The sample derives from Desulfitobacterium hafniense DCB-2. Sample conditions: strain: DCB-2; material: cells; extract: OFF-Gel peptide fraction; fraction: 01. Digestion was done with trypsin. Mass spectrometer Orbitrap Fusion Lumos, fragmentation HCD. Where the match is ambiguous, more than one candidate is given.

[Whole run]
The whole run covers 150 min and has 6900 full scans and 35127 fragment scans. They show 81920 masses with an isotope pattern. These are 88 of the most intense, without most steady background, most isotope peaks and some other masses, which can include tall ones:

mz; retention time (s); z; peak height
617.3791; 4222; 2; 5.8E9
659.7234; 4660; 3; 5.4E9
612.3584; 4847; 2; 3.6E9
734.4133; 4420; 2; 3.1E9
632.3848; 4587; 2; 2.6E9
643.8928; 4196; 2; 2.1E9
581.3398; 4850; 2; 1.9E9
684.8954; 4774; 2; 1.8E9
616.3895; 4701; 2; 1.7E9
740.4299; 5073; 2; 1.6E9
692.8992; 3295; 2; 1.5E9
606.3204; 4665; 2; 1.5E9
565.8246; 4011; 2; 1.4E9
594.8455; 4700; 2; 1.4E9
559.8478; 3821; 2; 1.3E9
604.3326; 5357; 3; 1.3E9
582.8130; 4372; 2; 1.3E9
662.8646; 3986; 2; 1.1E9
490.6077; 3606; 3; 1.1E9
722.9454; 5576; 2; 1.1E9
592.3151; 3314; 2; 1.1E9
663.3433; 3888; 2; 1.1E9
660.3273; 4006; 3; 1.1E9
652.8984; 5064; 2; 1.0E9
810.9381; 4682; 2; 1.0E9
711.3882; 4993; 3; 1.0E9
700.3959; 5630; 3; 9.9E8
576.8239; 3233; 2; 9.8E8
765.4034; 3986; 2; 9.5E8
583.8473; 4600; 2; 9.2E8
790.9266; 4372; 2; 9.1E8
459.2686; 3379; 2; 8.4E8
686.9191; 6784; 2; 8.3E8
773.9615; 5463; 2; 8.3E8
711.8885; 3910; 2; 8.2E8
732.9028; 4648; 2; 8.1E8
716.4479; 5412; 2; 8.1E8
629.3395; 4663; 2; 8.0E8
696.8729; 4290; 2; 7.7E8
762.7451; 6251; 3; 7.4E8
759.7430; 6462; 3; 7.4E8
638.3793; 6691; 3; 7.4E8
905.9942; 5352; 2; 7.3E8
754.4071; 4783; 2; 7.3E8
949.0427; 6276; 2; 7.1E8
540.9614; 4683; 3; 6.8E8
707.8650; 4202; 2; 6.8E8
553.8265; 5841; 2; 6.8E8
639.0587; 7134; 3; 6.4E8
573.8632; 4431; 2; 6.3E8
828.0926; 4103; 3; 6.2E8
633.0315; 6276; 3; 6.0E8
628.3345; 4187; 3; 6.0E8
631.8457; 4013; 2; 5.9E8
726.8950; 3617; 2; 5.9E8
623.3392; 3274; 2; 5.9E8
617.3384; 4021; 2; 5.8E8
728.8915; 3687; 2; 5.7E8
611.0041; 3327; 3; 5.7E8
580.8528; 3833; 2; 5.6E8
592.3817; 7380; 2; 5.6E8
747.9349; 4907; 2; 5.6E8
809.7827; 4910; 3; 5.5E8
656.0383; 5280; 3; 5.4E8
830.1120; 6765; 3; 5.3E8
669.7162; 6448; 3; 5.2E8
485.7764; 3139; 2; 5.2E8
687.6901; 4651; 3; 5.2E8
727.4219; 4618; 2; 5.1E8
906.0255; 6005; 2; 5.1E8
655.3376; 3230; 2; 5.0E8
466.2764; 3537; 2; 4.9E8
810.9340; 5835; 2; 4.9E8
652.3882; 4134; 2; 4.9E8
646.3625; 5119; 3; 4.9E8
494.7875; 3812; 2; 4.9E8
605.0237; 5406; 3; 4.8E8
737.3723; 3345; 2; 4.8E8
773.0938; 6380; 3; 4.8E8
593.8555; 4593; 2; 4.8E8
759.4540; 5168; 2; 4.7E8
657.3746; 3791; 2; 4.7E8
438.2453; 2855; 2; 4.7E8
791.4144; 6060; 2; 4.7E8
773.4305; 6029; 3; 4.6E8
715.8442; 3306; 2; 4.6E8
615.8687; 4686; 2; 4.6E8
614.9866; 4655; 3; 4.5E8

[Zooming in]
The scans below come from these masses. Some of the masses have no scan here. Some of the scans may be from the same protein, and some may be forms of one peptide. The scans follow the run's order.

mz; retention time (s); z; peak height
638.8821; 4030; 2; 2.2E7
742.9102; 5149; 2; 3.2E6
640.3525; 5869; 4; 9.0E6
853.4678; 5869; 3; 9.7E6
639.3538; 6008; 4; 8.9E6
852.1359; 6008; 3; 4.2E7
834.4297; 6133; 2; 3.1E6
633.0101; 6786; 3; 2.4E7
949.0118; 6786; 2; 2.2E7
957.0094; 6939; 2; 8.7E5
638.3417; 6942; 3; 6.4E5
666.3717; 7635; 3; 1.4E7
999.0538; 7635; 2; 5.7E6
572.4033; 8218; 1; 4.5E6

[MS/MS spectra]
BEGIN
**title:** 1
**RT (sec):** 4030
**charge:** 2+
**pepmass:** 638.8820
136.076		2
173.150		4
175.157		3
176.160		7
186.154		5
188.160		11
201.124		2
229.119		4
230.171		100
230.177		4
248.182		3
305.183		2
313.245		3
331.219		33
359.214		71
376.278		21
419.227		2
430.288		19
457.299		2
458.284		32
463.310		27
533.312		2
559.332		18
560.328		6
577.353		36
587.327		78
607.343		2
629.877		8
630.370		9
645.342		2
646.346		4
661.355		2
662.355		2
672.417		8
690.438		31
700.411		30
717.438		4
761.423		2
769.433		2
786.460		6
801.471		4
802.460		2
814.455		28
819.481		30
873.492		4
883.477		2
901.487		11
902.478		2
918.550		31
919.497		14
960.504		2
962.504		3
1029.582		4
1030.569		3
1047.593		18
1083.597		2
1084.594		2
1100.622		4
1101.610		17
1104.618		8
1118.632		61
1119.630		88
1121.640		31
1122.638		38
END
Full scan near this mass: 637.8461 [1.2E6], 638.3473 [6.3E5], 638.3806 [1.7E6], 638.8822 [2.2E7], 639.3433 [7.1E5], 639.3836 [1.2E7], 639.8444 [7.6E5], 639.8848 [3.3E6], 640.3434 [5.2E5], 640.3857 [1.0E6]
Call: (tmt)-EVELNSK(tmt) [near certain]
Protein: Extracellular solute-binding protein family 3 (Dhaf_4550, B8FWQ3)
Assignments: 376.278 -> y1 +K(tmt) | 463.310 -> y2 +S | 577.353 -> y3 +N | 690.438 -> y4 +L | 819.481 -> y5 +E | 918.550 -> y6 +V | 359.214 -> b1 +(tmt)-E | 458.284 -> b2 +V | 587.327 -> b3 +E | 700.411 -> b4 +L | 814.455 -> b5 +N | 901.487 -> b6 +S | 560.328 -> y3-NH3 | 801.471 -> y5-H2O | 802.460 -> y5-NH3 | 883.477 -> b6-H2O | 331.219 -> a1 | 430.288 -> a2 | 559.332 -> a3 | 672.417 -> a4 | 786.460 -> a5 | 873.492 -> a6 | 629.877 -> p-H2O++ | 630.370 -> p-NH3++ | 201.124 -> int VE-CO | 229.119 -> int VE | 230.171 -> intact tag

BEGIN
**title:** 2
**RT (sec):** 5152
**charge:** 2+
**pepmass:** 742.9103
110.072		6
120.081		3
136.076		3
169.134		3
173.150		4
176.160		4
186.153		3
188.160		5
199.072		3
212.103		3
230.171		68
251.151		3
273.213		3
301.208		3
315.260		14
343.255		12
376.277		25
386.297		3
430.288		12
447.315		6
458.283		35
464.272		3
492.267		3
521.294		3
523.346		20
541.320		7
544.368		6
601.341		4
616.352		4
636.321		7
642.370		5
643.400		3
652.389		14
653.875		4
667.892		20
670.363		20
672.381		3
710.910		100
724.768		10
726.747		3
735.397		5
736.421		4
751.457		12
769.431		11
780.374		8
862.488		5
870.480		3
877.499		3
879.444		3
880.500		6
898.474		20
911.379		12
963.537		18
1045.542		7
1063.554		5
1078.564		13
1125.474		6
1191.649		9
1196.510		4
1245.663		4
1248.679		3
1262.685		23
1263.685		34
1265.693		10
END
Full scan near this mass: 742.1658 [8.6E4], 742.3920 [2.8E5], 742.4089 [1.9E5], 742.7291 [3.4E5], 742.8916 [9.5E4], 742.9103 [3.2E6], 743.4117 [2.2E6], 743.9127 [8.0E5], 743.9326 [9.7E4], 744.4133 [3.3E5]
Call: (tmt)-LDM(ox)EVEFK(tmt) [near certain]
Protein: Extracellular solute-binding protein family 3 (Dhaf_4550, B8FWQ3)
Assignments: 376.277 -> y1 +K(tmt) | 523.346 -> y2 +F | 652.389 -> y3 +E | 751.457 -> y4 +V | 880.500 -> y5 +E | 343.255 -> b1 +(tmt)-L | 458.283 -> b2 +D | 862.488 -> y5-H2O | 963.537 -> y6-CH4SO | 1078.564 -> y7-CH4SO | 541.320 -> b3-CH4SO | 670.363 -> b4-CH4SO | 769.431 -> b5-CH4SO | 898.474 -> b6-CH4SO | 1045.542 -> b7-CH4SO | 315.260 -> a1 | 430.288 -> a2 | 710.910 -> p-CH4SO++ | 120.081 -> immonium F | 230.171 -> intact tag

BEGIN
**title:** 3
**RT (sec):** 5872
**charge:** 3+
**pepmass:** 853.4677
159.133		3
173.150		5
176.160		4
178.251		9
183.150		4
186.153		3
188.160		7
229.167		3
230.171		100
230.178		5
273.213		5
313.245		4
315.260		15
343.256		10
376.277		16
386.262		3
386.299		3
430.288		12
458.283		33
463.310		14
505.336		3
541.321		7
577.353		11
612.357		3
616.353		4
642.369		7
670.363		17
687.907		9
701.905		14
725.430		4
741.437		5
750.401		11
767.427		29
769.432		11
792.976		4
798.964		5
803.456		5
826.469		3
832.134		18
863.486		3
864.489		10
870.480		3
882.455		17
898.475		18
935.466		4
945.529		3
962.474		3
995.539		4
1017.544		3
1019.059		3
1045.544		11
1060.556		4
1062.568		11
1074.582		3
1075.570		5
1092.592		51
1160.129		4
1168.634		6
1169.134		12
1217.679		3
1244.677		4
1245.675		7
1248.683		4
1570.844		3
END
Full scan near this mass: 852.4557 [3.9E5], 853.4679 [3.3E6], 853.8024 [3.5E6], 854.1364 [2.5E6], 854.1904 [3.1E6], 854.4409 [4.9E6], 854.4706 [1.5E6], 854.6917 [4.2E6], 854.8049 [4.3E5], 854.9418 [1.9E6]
Against scan 2, the neutral mass is about 1073.58 Da heavier. Shared peaks include that scan's b1, b2 and y1.
Call: (tmt)-LDM(ox)EVEFK(tmt)PIDW(kyn)NSK(tmt) [very likely]
Protein: Extracellular solute-binding protein family 3 (Dhaf_4550, B8FWQ3)
Assignments: 376.277 -> y1 +K(tmt) | 463.310 -> y2 +S | 577.353 -> y3 +N | 767.427 -> y4 +W(kyn) | 882.455 -> y5 +D | 995.539 -> y6 +I | 1092.592 -> y7 +P | 725.430 -> y8++ +K(tmt) | 798.964 -> y9++ +F | 863.486 -> y10++ +E | 343.256 -> b1 +(tmt)-L | 458.283 -> b2 +D | 962.474 -> b6 | 750.401 -> y4-NH3 | 1074.582 -> y7-H2O | 1075.570 -> y7-NH3 | 541.321 -> b3-CH4SO | 670.363 -> b4-CH4SO | 769.432 -> b5-CH4SO | 898.475 -> b6-CH4SO | 1045.544 -> b7-CH4SO | 315.260 -> a1 | 430.288 -> a2 | 832.134 -> p-CH4SO+++ | 230.171 -> intact tag

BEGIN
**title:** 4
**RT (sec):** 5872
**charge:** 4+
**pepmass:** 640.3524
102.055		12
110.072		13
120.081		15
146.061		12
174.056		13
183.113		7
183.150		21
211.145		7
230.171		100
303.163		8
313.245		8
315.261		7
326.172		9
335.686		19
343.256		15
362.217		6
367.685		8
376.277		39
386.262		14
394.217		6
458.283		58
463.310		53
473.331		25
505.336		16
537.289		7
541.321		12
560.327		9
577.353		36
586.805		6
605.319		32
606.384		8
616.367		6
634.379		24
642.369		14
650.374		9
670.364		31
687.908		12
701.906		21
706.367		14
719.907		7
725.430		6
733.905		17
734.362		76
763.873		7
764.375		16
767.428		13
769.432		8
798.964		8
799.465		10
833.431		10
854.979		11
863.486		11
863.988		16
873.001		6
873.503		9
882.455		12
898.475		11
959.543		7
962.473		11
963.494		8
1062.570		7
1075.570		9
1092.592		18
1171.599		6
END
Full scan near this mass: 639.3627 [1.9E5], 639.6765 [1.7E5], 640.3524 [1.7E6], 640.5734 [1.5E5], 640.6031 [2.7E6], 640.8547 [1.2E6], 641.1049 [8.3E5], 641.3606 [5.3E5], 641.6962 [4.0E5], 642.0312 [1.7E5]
Same neutral mass as scan 3, in a different charge state and at about the same time. Recurring here: that scan's y2, y3, y4, y5, y7, y8++, y9++ and y10++.
Call: (tmt)-LDM(ox)EVEFK(tmt)PIDW(kyn)NSK(tmt) [very likely]
Protein: Extracellular solute-binding protein family 3 (Dhaf_4550, B8FWQ3)
Assignments: 376.277 -> y1 +K(tmt) | 463.310 -> y2 +S | 577.353 -> y3 +N | 767.428 -> y4 +W(kyn) | 882.455 -> y5 +D | 1092.592 -> y7 +PI | 725.430 -> y8++ +K(tmt) | 798.964 -> y9++ +F | 863.486 -> y10++ +E | 343.256 -> b1 +(tmt)-L | 458.283 -> b2 +D | 605.319 -> b3 +M(ox) | 734.362 -> b4 +E | 833.431 -> b5 +V | 962.473 -> b6 +E | 733.905 -> b8++ +FK(tmt) | 560.327 -> y3-NH3 | 1075.570 -> y7-NH3 | 854.979 -> y10-NH3++ | 541.321 -> b3-CH4SO | 670.364 -> b4-CH4SO | 769.432 -> b5-CH4SO | 898.475 -> b6-CH4SO | 315.261 -> a1 | 706.367 -> a4 | 183.150 -> int PI-CO | 211.145 -> int PI | 326.172 -> int PID | 505.336 -> int FK(tmt) | 616.367 -> int EFK(tmt)-H2O | 634.379 -> int EFK(tmt) | 102.055 -> immonium E | 120.081 -> immonium F | 230.171 -> intact tag | 799.465 -> y9++ 13C | 863.988 -> y10++ 13C

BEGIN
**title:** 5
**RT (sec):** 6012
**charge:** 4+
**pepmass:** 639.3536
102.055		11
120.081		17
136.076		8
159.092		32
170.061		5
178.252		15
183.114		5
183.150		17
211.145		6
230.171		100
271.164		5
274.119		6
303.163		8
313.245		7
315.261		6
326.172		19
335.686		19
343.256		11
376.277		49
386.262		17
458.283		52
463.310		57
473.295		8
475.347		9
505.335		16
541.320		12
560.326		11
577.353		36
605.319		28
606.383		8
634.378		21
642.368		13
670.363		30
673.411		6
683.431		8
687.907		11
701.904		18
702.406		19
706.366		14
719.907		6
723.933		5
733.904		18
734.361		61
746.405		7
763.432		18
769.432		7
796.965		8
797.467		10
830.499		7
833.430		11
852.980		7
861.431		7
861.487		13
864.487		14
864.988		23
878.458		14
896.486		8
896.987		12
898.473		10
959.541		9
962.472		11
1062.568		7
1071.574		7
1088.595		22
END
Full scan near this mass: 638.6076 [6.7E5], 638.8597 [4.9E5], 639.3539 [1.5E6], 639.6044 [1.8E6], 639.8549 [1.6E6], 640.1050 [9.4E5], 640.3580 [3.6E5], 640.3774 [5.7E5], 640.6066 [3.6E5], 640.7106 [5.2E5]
Relative to scan 4, this peptide measures about 4.00 Da lighter. Recurring here: that scan's b3, b4, b5, b6, b8++, y1, y2 and y3. Moved by the same mass, divided by the ion's charge: scan 4's y4 to 763.432, y5 to 878.458, y7 to 1088.595, y9++ to 796.965, y10++ to 861.487.
Call: (tmt)-LDM(ox)EVEFK(tmt)PIDWNSK(tmt) [near certain]
Protein: Extracellular solute-binding protein family 3 (Dhaf_4550, B8FWQ3)
Assignments: 376.277 -> y1 +K(tmt) | 463.310 -> y2 +S | 577.353 -> y3 +N | 763.432 -> y4 +W | 878.458 -> y5 +D | 1088.595 -> y7 +PI | 796.965 -> y9++ +FK(tmt) | 861.487 -> y10++ +E | 343.256 -> b1 +(tmt)-L | 458.283 -> b2 +D | 605.319 -> b3 +M(ox) | 734.361 -> b4 +E | 833.430 -> b5 +V | 962.472 -> b6 +E | 733.904 -> b8++ +FK(tmt) | 896.486 -> b11++ +PID | 560.326 -> y3-NH3 | 746.405 -> y4-NH3 | 861.431 -> y5-NH3 | 1071.574 -> y7-NH3 | 852.980 -> y10-NH3++ | 541.320 -> b3-CH4SO | 670.363 -> b4-CH4SO | 769.432 -> b5-CH4SO | 898.473 -> b6-CH4SO | 315.261 -> a1 | 706.366 -> a4 | 183.150 -> int PI-CO | 211.145 -> int PI | 326.172 -> int PID | 505.335 -> int FK(tmt) | 634.378 -> int EFK(tmt) | 683.431 -> int K(tmt)PID | 102.055 -> immonium E | 120.081 -> immonium F | 159.092 -> immonium W | 230.171 -> intact tag | 797.467 -> y9++ 13C | 896.987 -> b11++ 13C

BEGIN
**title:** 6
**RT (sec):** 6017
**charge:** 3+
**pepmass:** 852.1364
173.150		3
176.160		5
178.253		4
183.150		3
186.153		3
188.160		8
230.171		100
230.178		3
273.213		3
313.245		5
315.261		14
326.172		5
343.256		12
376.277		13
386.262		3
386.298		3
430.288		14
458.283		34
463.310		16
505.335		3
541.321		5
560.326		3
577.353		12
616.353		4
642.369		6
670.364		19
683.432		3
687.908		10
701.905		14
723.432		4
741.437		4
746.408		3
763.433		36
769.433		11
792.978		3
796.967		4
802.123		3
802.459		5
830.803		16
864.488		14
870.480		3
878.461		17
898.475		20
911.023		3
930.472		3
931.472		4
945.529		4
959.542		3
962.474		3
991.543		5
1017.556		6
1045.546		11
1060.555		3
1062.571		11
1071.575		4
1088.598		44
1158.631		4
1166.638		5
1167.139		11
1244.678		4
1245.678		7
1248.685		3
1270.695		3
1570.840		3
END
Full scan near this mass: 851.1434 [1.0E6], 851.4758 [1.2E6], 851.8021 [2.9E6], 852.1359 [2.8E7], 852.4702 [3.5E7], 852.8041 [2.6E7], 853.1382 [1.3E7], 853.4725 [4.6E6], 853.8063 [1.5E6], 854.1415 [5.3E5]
The same neutral mass as scan 5, at another charge and at about the same time. Recurring here: scan 5's b6, y1, y2, y3, y4, y5, y7 and y9++.
Call: (tmt)-LDM(ox)EVEFK(tmt)PIDWNSK(tmt) [near certain]
Protein: Extracellular solute-binding protein family 3 (Dhaf_4550, B8FWQ3)
Assignments: 376.277 -> y1 +K(tmt) | 463.310 -> y2 +S | 577.353 -> y3 +N | 763.433 -> y4 +W | 878.461 -> y5 +D | 991.543 -> y6 +I | 1088.598 -> y7 +P | 723.432 -> y8++ +K(tmt) | 796.967 -> y9++ +F | 911.023 -> y11++ +VE | 343.256 -> b1 +(tmt)-L | 458.283 -> b2 +D | 962.474 -> b6 | 560.326 -> y3-NH3 | 746.408 -> y4-NH3 | 1071.575 -> y7-NH3 | 541.321 -> b3-CH4SO | 670.364 -> b4-CH4SO | 769.433 -> b5-CH4SO | 898.475 -> b6-CH4SO | 1045.546 -> b7-CH4SO | 315.261 -> a1 | 430.288 -> a2 | 830.803 -> p-CH4SO+++ | 326.172 -> int PID | 683.432 -> int K(tmt)PID | 230.171 -> intact tag

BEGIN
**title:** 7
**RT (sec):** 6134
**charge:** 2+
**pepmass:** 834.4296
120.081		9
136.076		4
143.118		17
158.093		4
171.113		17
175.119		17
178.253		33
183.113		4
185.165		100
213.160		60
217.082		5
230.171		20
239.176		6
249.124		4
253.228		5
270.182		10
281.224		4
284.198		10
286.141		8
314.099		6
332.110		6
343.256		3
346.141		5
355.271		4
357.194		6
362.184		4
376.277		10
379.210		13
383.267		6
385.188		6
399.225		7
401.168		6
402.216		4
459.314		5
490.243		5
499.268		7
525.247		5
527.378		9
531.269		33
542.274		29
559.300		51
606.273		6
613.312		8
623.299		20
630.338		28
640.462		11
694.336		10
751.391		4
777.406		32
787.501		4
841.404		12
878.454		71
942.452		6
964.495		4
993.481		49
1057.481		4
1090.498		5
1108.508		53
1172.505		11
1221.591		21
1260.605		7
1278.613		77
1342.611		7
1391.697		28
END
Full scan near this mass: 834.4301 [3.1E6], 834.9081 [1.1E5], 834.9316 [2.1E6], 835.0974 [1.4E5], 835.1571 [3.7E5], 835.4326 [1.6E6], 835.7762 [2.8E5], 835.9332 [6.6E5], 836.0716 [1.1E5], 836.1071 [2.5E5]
Call: IVIGLDDTFAPM(ox)GFR [likely]; else IVIGLDDTFAP(ox)MGFR [long shot]
Positional isomers that this scan does not fully resolve.
Protein: Extracellular solute-binding protein family 3 (Dhaf_4550, B8FWQ3)
Assignments, assuming the first: 175.119 -> y1 +R | 379.210 -> y3 +GF | 623.299 -> y5 +PM(ox) | 694.336 -> y6 +A | 841.404 -> y7 +F | 942.452 -> y8 +T | 1057.481 -> y9 +D | 1172.505 -> y10 +D | 1342.611 -> y12 +GL | 213.160 -> b2 +IV | 383.267 -> b4 +IG | 158.093 -> y1-NH3 | 362.184 -> y3-NH3 | 559.300 -> y5-CH4SO | 606.273 -> y5-NH3 | 630.338 -> y6-CH4SO | 777.406 -> y7-CH4SO | 878.454 -> y8-CH4SO | 993.481 -> y9-CH4SO | 1108.508 -> y10-CH4SO | 1221.591 -> y11-CH4SO | 1278.613 -> y12-CH4SO | 1391.697 -> y13-CH4SO | 185.165 -> a2 | 355.271 -> a4 | 270.182 -> int VIG | 284.198 -> int IGL | 286.141 -> int GLD | 314.099 -> int DDT-H2O | 332.110 -> int DDT | 399.225 -> int IGLD | 401.168 -> int GLDD | 120.081 -> immonium F

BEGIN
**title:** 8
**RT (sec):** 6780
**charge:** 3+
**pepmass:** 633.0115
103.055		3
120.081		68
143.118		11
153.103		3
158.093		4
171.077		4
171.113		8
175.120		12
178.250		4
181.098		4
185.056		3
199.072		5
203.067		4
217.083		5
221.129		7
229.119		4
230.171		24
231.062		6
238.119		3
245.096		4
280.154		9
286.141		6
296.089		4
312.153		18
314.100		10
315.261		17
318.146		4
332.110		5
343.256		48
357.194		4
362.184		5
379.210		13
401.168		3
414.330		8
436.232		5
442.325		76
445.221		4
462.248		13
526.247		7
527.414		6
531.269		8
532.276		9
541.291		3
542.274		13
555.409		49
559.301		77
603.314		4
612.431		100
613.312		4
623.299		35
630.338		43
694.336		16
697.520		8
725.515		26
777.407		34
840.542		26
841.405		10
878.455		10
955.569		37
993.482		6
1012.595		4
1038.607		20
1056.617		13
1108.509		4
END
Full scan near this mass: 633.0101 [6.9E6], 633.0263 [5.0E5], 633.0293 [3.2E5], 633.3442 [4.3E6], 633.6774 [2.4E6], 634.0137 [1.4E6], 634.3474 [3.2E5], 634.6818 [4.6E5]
Call: (tmt)-IVIGLDDTFAPM(ox)GFR [near certain]
Protein: Extracellular solute-binding protein family 3 (Dhaf_4550, B8FWQ3)
Assignments: 175.120 -> y1 +R | 379.210 -> y3 +GF | 526.247 -> y4 +M(ox) | 623.299 -> y5 +P | 312.153 -> y5++ | 694.336 -> y6 +A | 841.405 -> y7 +F | 343.256 -> b1 +(tmt)-I | 442.325 -> b2 +V | 555.409 -> b3 +I | 612.431 -> b4 +G | 725.515 -> b5 +L | 840.542 -> b6 +D | 955.569 -> b7 +D | 1056.617 -> b8 +T | 158.093 -> y1-NH3 | 362.184 -> y3-NH3 | 462.248 -> y4-CH4SO | 559.301 -> y5-CH4SO | 280.154 -> y5-CH4SO++ | 630.338 -> y6-CH4SO | 777.407 -> y7-CH4SO | 878.455 -> y8-CH4SO | 993.482 -> y9-CH4SO | 1108.509 -> y10-CH4SO | 1038.607 -> b8-H2O | 315.261 -> a1 | 414.330 -> a2 | 527.414 -> a3 | 697.520 -> a5 | 143.118 -> int IG-CO | 171.113 -> int IG | 199.072 -> int DT-H2O | 203.067 -> int DD-CO | 217.083 -> int DT | 229.119 -> int LD | 231.062 -> int DD | 245.096 -> int PM(ox) | 286.141 -> int GLD | 314.100 -> int DDT-H2O | 332.110 -> int DDT | 401.168 -> int GLDD | 120.081 -> immonium F | 230.171 -> intact tag

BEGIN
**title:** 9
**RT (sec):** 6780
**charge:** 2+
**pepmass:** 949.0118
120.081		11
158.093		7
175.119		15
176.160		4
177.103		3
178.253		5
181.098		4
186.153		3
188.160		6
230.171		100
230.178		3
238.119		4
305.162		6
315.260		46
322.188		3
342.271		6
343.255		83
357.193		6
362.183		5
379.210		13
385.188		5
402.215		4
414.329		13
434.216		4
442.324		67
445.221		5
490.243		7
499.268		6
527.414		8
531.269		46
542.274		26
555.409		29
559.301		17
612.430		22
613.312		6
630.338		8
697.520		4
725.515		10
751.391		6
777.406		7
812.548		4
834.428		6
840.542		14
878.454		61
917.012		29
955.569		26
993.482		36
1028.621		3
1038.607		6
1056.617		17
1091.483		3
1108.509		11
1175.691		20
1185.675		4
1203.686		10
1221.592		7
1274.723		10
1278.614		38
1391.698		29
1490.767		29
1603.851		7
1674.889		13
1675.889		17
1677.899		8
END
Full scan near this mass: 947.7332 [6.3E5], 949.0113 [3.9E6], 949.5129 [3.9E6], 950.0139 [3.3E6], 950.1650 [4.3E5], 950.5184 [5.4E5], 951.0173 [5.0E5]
The same neutral mass as scan 8, in a different charge state and at about the same time. Recurring here: that scan's b3, b4, b5, b6, b7, b8, y1 and y3.
Call: (tmt)-IVIGLDDTFAPM(ox)GFR [near certain]
Protein: Extracellular solute-binding protein family 3 (Dhaf_4550, B8FWQ3)
Assignments: 175.119 -> y1 +R | 322.188 -> y2 +F | 379.210 -> y3 +G | 343.255 -> b1 +(tmt)-I | 442.324 -> b2 +V | 555.409 -> b3 +I | 612.430 -> b4 +G | 725.515 -> b5 +L | 840.542 -> b6 +D | 955.569 -> b7 +D | 1056.617 -> b8 +T | 1203.686 -> b9 +F | 1274.723 -> b10 +A | 158.093 -> y1-NH3 | 305.162 -> y2-NH3 | 362.183 -> y3-NH3 | 559.301 -> y5-CH4SO | 630.338 -> y6-CH4SO | 777.406 -> y7-CH4SO | 878.454 -> y8-CH4SO | 993.482 -> y9-CH4SO | 1108.509 -> y10-CH4SO | 1221.592 -> y11-CH4SO | 1278.614 -> y12-CH4SO | 1391.698 -> y13-CH4SO | 1490.767 -> y14-CH4SO | 1038.607 -> b8-H2O | 1185.675 -> b9-H2O | 315.260 -> a1 | 414.329 -> a2 | 527.414 -> a3 | 697.520 -> a5 | 812.548 -> a6 | 1028.621 -> a8 | 1175.691 -> a9 | 917.012 -> p-CH4SO++ | 120.081 -> immonium F | 230.171 -> intact tag

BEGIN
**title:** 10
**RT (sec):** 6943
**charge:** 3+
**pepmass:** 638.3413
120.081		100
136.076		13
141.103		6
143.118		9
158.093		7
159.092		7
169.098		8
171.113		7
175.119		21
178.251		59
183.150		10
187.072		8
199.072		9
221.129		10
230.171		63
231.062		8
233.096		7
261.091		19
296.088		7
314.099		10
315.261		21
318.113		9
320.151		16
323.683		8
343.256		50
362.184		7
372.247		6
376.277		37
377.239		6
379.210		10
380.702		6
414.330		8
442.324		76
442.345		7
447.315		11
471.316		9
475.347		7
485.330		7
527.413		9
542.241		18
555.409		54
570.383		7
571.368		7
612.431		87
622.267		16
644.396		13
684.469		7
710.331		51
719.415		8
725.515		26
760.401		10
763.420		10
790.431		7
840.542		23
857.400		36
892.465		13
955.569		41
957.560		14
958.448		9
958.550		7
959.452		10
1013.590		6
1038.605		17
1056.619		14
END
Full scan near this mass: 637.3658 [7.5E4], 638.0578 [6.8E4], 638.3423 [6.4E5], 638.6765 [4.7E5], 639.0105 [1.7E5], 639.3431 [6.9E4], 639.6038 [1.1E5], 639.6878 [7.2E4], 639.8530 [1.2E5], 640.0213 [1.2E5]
Against scan 8, this peptide measures about 15.99 Da heavier. Shared peaks include that scan's b3, b4, b5, b6, b7, b8, y1 and y3. Moved by the same mass, divided by the ion's charge: scan 8's y4 to 542.241, y5++ to 320.151, y6 to 710.331, y7 to 857.400.
Call: (tmt)-IVIGLDDTFAPM(diox)GFR [very likely]
Protein: Extracellular solute-binding protein family 3 (Dhaf_4550, B8FWQ3)
Assignments: 175.119 -> y1 +R | 379.210 -> y3 +GF | 542.241 -> y4 +M(diox) | 320.151 -> y5++ +P | 710.331 -> y6 +A | 857.400 -> y7 +F | 958.448 -> y8 +T | 343.256 -> b1 +(tmt)-I | 442.324 -> b2 +V | 555.409 -> b3 +I | 612.431 -> b4 +G | 725.515 -> b5 +L | 840.542 -> b6 +D | 955.569 -> b7 +D | 1056.619 -> b8 +T | 158.093 -> y1-NH3 | 362.184 -> y3-NH3 | 622.267 -> y5-NH3 | 1038.605 -> b8-H2O | 315.261 -> a1 | 414.330 -> a2 | 527.413 -> a3 | 141.103 -> int AP-CO | 143.118 -> int IG-CO | 169.098 -> int AP | 171.113 -> int IG | 231.062 -> int DD | 233.096 -> int PM(diox)-CO | 261.091 -> int PM(diox) | 318.113 -> int PM(diox)G | 120.081 -> immonium F | 230.171 -> intact tag | 959.452 -> y8 13C

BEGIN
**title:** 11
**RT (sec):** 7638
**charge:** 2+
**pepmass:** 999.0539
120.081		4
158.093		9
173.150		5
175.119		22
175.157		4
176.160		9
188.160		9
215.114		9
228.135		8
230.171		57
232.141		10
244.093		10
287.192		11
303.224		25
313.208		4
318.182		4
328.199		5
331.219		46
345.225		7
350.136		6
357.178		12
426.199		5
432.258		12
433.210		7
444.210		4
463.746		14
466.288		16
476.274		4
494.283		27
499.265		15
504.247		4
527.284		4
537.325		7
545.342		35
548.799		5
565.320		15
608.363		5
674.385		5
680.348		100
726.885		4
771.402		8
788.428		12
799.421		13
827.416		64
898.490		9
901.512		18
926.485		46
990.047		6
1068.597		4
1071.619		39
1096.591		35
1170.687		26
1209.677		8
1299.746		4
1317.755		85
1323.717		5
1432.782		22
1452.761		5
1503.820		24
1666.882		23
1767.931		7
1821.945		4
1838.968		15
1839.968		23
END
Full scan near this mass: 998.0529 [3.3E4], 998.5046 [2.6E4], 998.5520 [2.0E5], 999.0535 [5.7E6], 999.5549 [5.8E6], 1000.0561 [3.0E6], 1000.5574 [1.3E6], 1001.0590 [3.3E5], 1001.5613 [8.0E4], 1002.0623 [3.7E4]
Call: (tmt)-TYADFVAVLNELSIGR [near certain]
Protein: Extracellular solute-binding protein family 3 (Dhaf_4550, B8FWQ3)
Assignments: 175.119 -> y1 +R | 232.141 -> y2 +G | 345.225 -> y3 +I | 432.258 -> y4 +S | 545.342 -> y5 +L | 674.385 -> y6 +E | 788.428 -> y7 +N | 901.512 -> y8 +L | 1071.619 -> y10 +AV | 1170.687 -> y11 +V | 1317.755 -> y12 +F | 1432.782 -> y13 +D | 1503.820 -> y14 +A | 1666.882 -> y15 +Y | 331.219 -> b1 +(tmt)-T | 494.283 -> b2 +Y | 565.320 -> b3 +A | 680.348 -> b4 +D | 827.416 -> b5 +F | 926.485 -> b6 +V | 1096.591 -> b8 +AV | 1209.677 -> b9 +L | 1323.717 -> b10 +N | 1452.761 -> b11 +E | 158.093 -> y1-NH3 | 215.114 -> y2-NH3 | 328.199 -> y3-NH3 | 771.402 -> y7-NH3 | 1299.746 -> y12-H2O | 476.274 -> b2-H2O | 303.224 -> a1 | 466.288 -> a2 | 537.325 -> a3 | 799.421 -> a5 | 898.490 -> a6 | 1068.597 -> a8 | 990.047 -> p-H2O++ | 228.135 -> int LN | 244.093 -> int NE | 318.182 -> int FVA | 350.136 -> int YAD | 357.178 -> int LNE | 433.210 -> int ADFV | 444.210 -> int NELS | 120.081 -> immonium F | 230.171 -> intact tag

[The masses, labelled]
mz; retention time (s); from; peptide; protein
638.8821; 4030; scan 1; (tmt)-EVELNSK(tmt); Extracellular solute-binding protein family 3 (B8FWQ3)
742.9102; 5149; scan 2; (tmt)-LDM(ox)EVEFK(tmt); Extracellular solute-binding protein family 3 (B8FWQ3)
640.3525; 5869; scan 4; (tmt)-LDM(ox)EVEFK(tmt)PIDW(kyn)NSK(tmt); Extracellular solute-binding protein family 3 (B8FWQ3)
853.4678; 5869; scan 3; (tmt)-LDM(ox)EVEFK(tmt)PIDW(kyn)NSK(tmt); Extracellular solute-binding protein family 3 (B8FWQ3)
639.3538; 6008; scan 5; (tmt)-LDM(ox)EVEFK(tmt)PIDWNSK(tmt); Extracellular solute-binding protein family 3 (B8FWQ3)
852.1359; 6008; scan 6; (tmt)-LDM(ox)EVEFK(tmt)PIDWNSK(tmt); Extracellular solute-binding protein family 3 (B8FWQ3)
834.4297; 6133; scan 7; IVIGLDDTFAPM(ox)GFR (site uncertain); Extracellular solute-binding protein family 3 (B8FWQ3)
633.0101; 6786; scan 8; (tmt)-IVIGLDDTFAPM(ox)GFR; Extracellular solute-binding protein family 3 (B8FWQ3)
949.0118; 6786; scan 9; (tmt)-IVIGLDDTFAPM(ox)GFR; Extracellular solute-binding protein family 3 (B8FWQ3)
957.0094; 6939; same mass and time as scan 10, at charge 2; (tmt)-IVIGLDDTFAPM(diox)GFR; Extracellular solute-binding protein family 3 (B8FWQ3)
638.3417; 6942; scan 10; (tmt)-IVIGLDDTFAPM(diox)GFR; Extracellular solute-binding protein family 3 (B8FWQ3)
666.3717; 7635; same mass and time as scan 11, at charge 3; (tmt)-TYADFVAVLNELSIGR; Extracellular solute-binding protein family 3 (B8FWQ3)
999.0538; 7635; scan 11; (tmt)-TYADFVAVLNELSIGR; Extracellular solute-binding protein family 3 (B8FWQ3)
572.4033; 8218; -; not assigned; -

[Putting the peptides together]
- Scans 1, 2, 3, 4, 5, 6, 7, 8, 9, 10 and 11: 5 peptides of Extracellular solute-binding protein family 3 (Dhaf_4550, B8FWQ3). These scans cover residues 49-63, 84-105 and 183-198 of its 274 residues.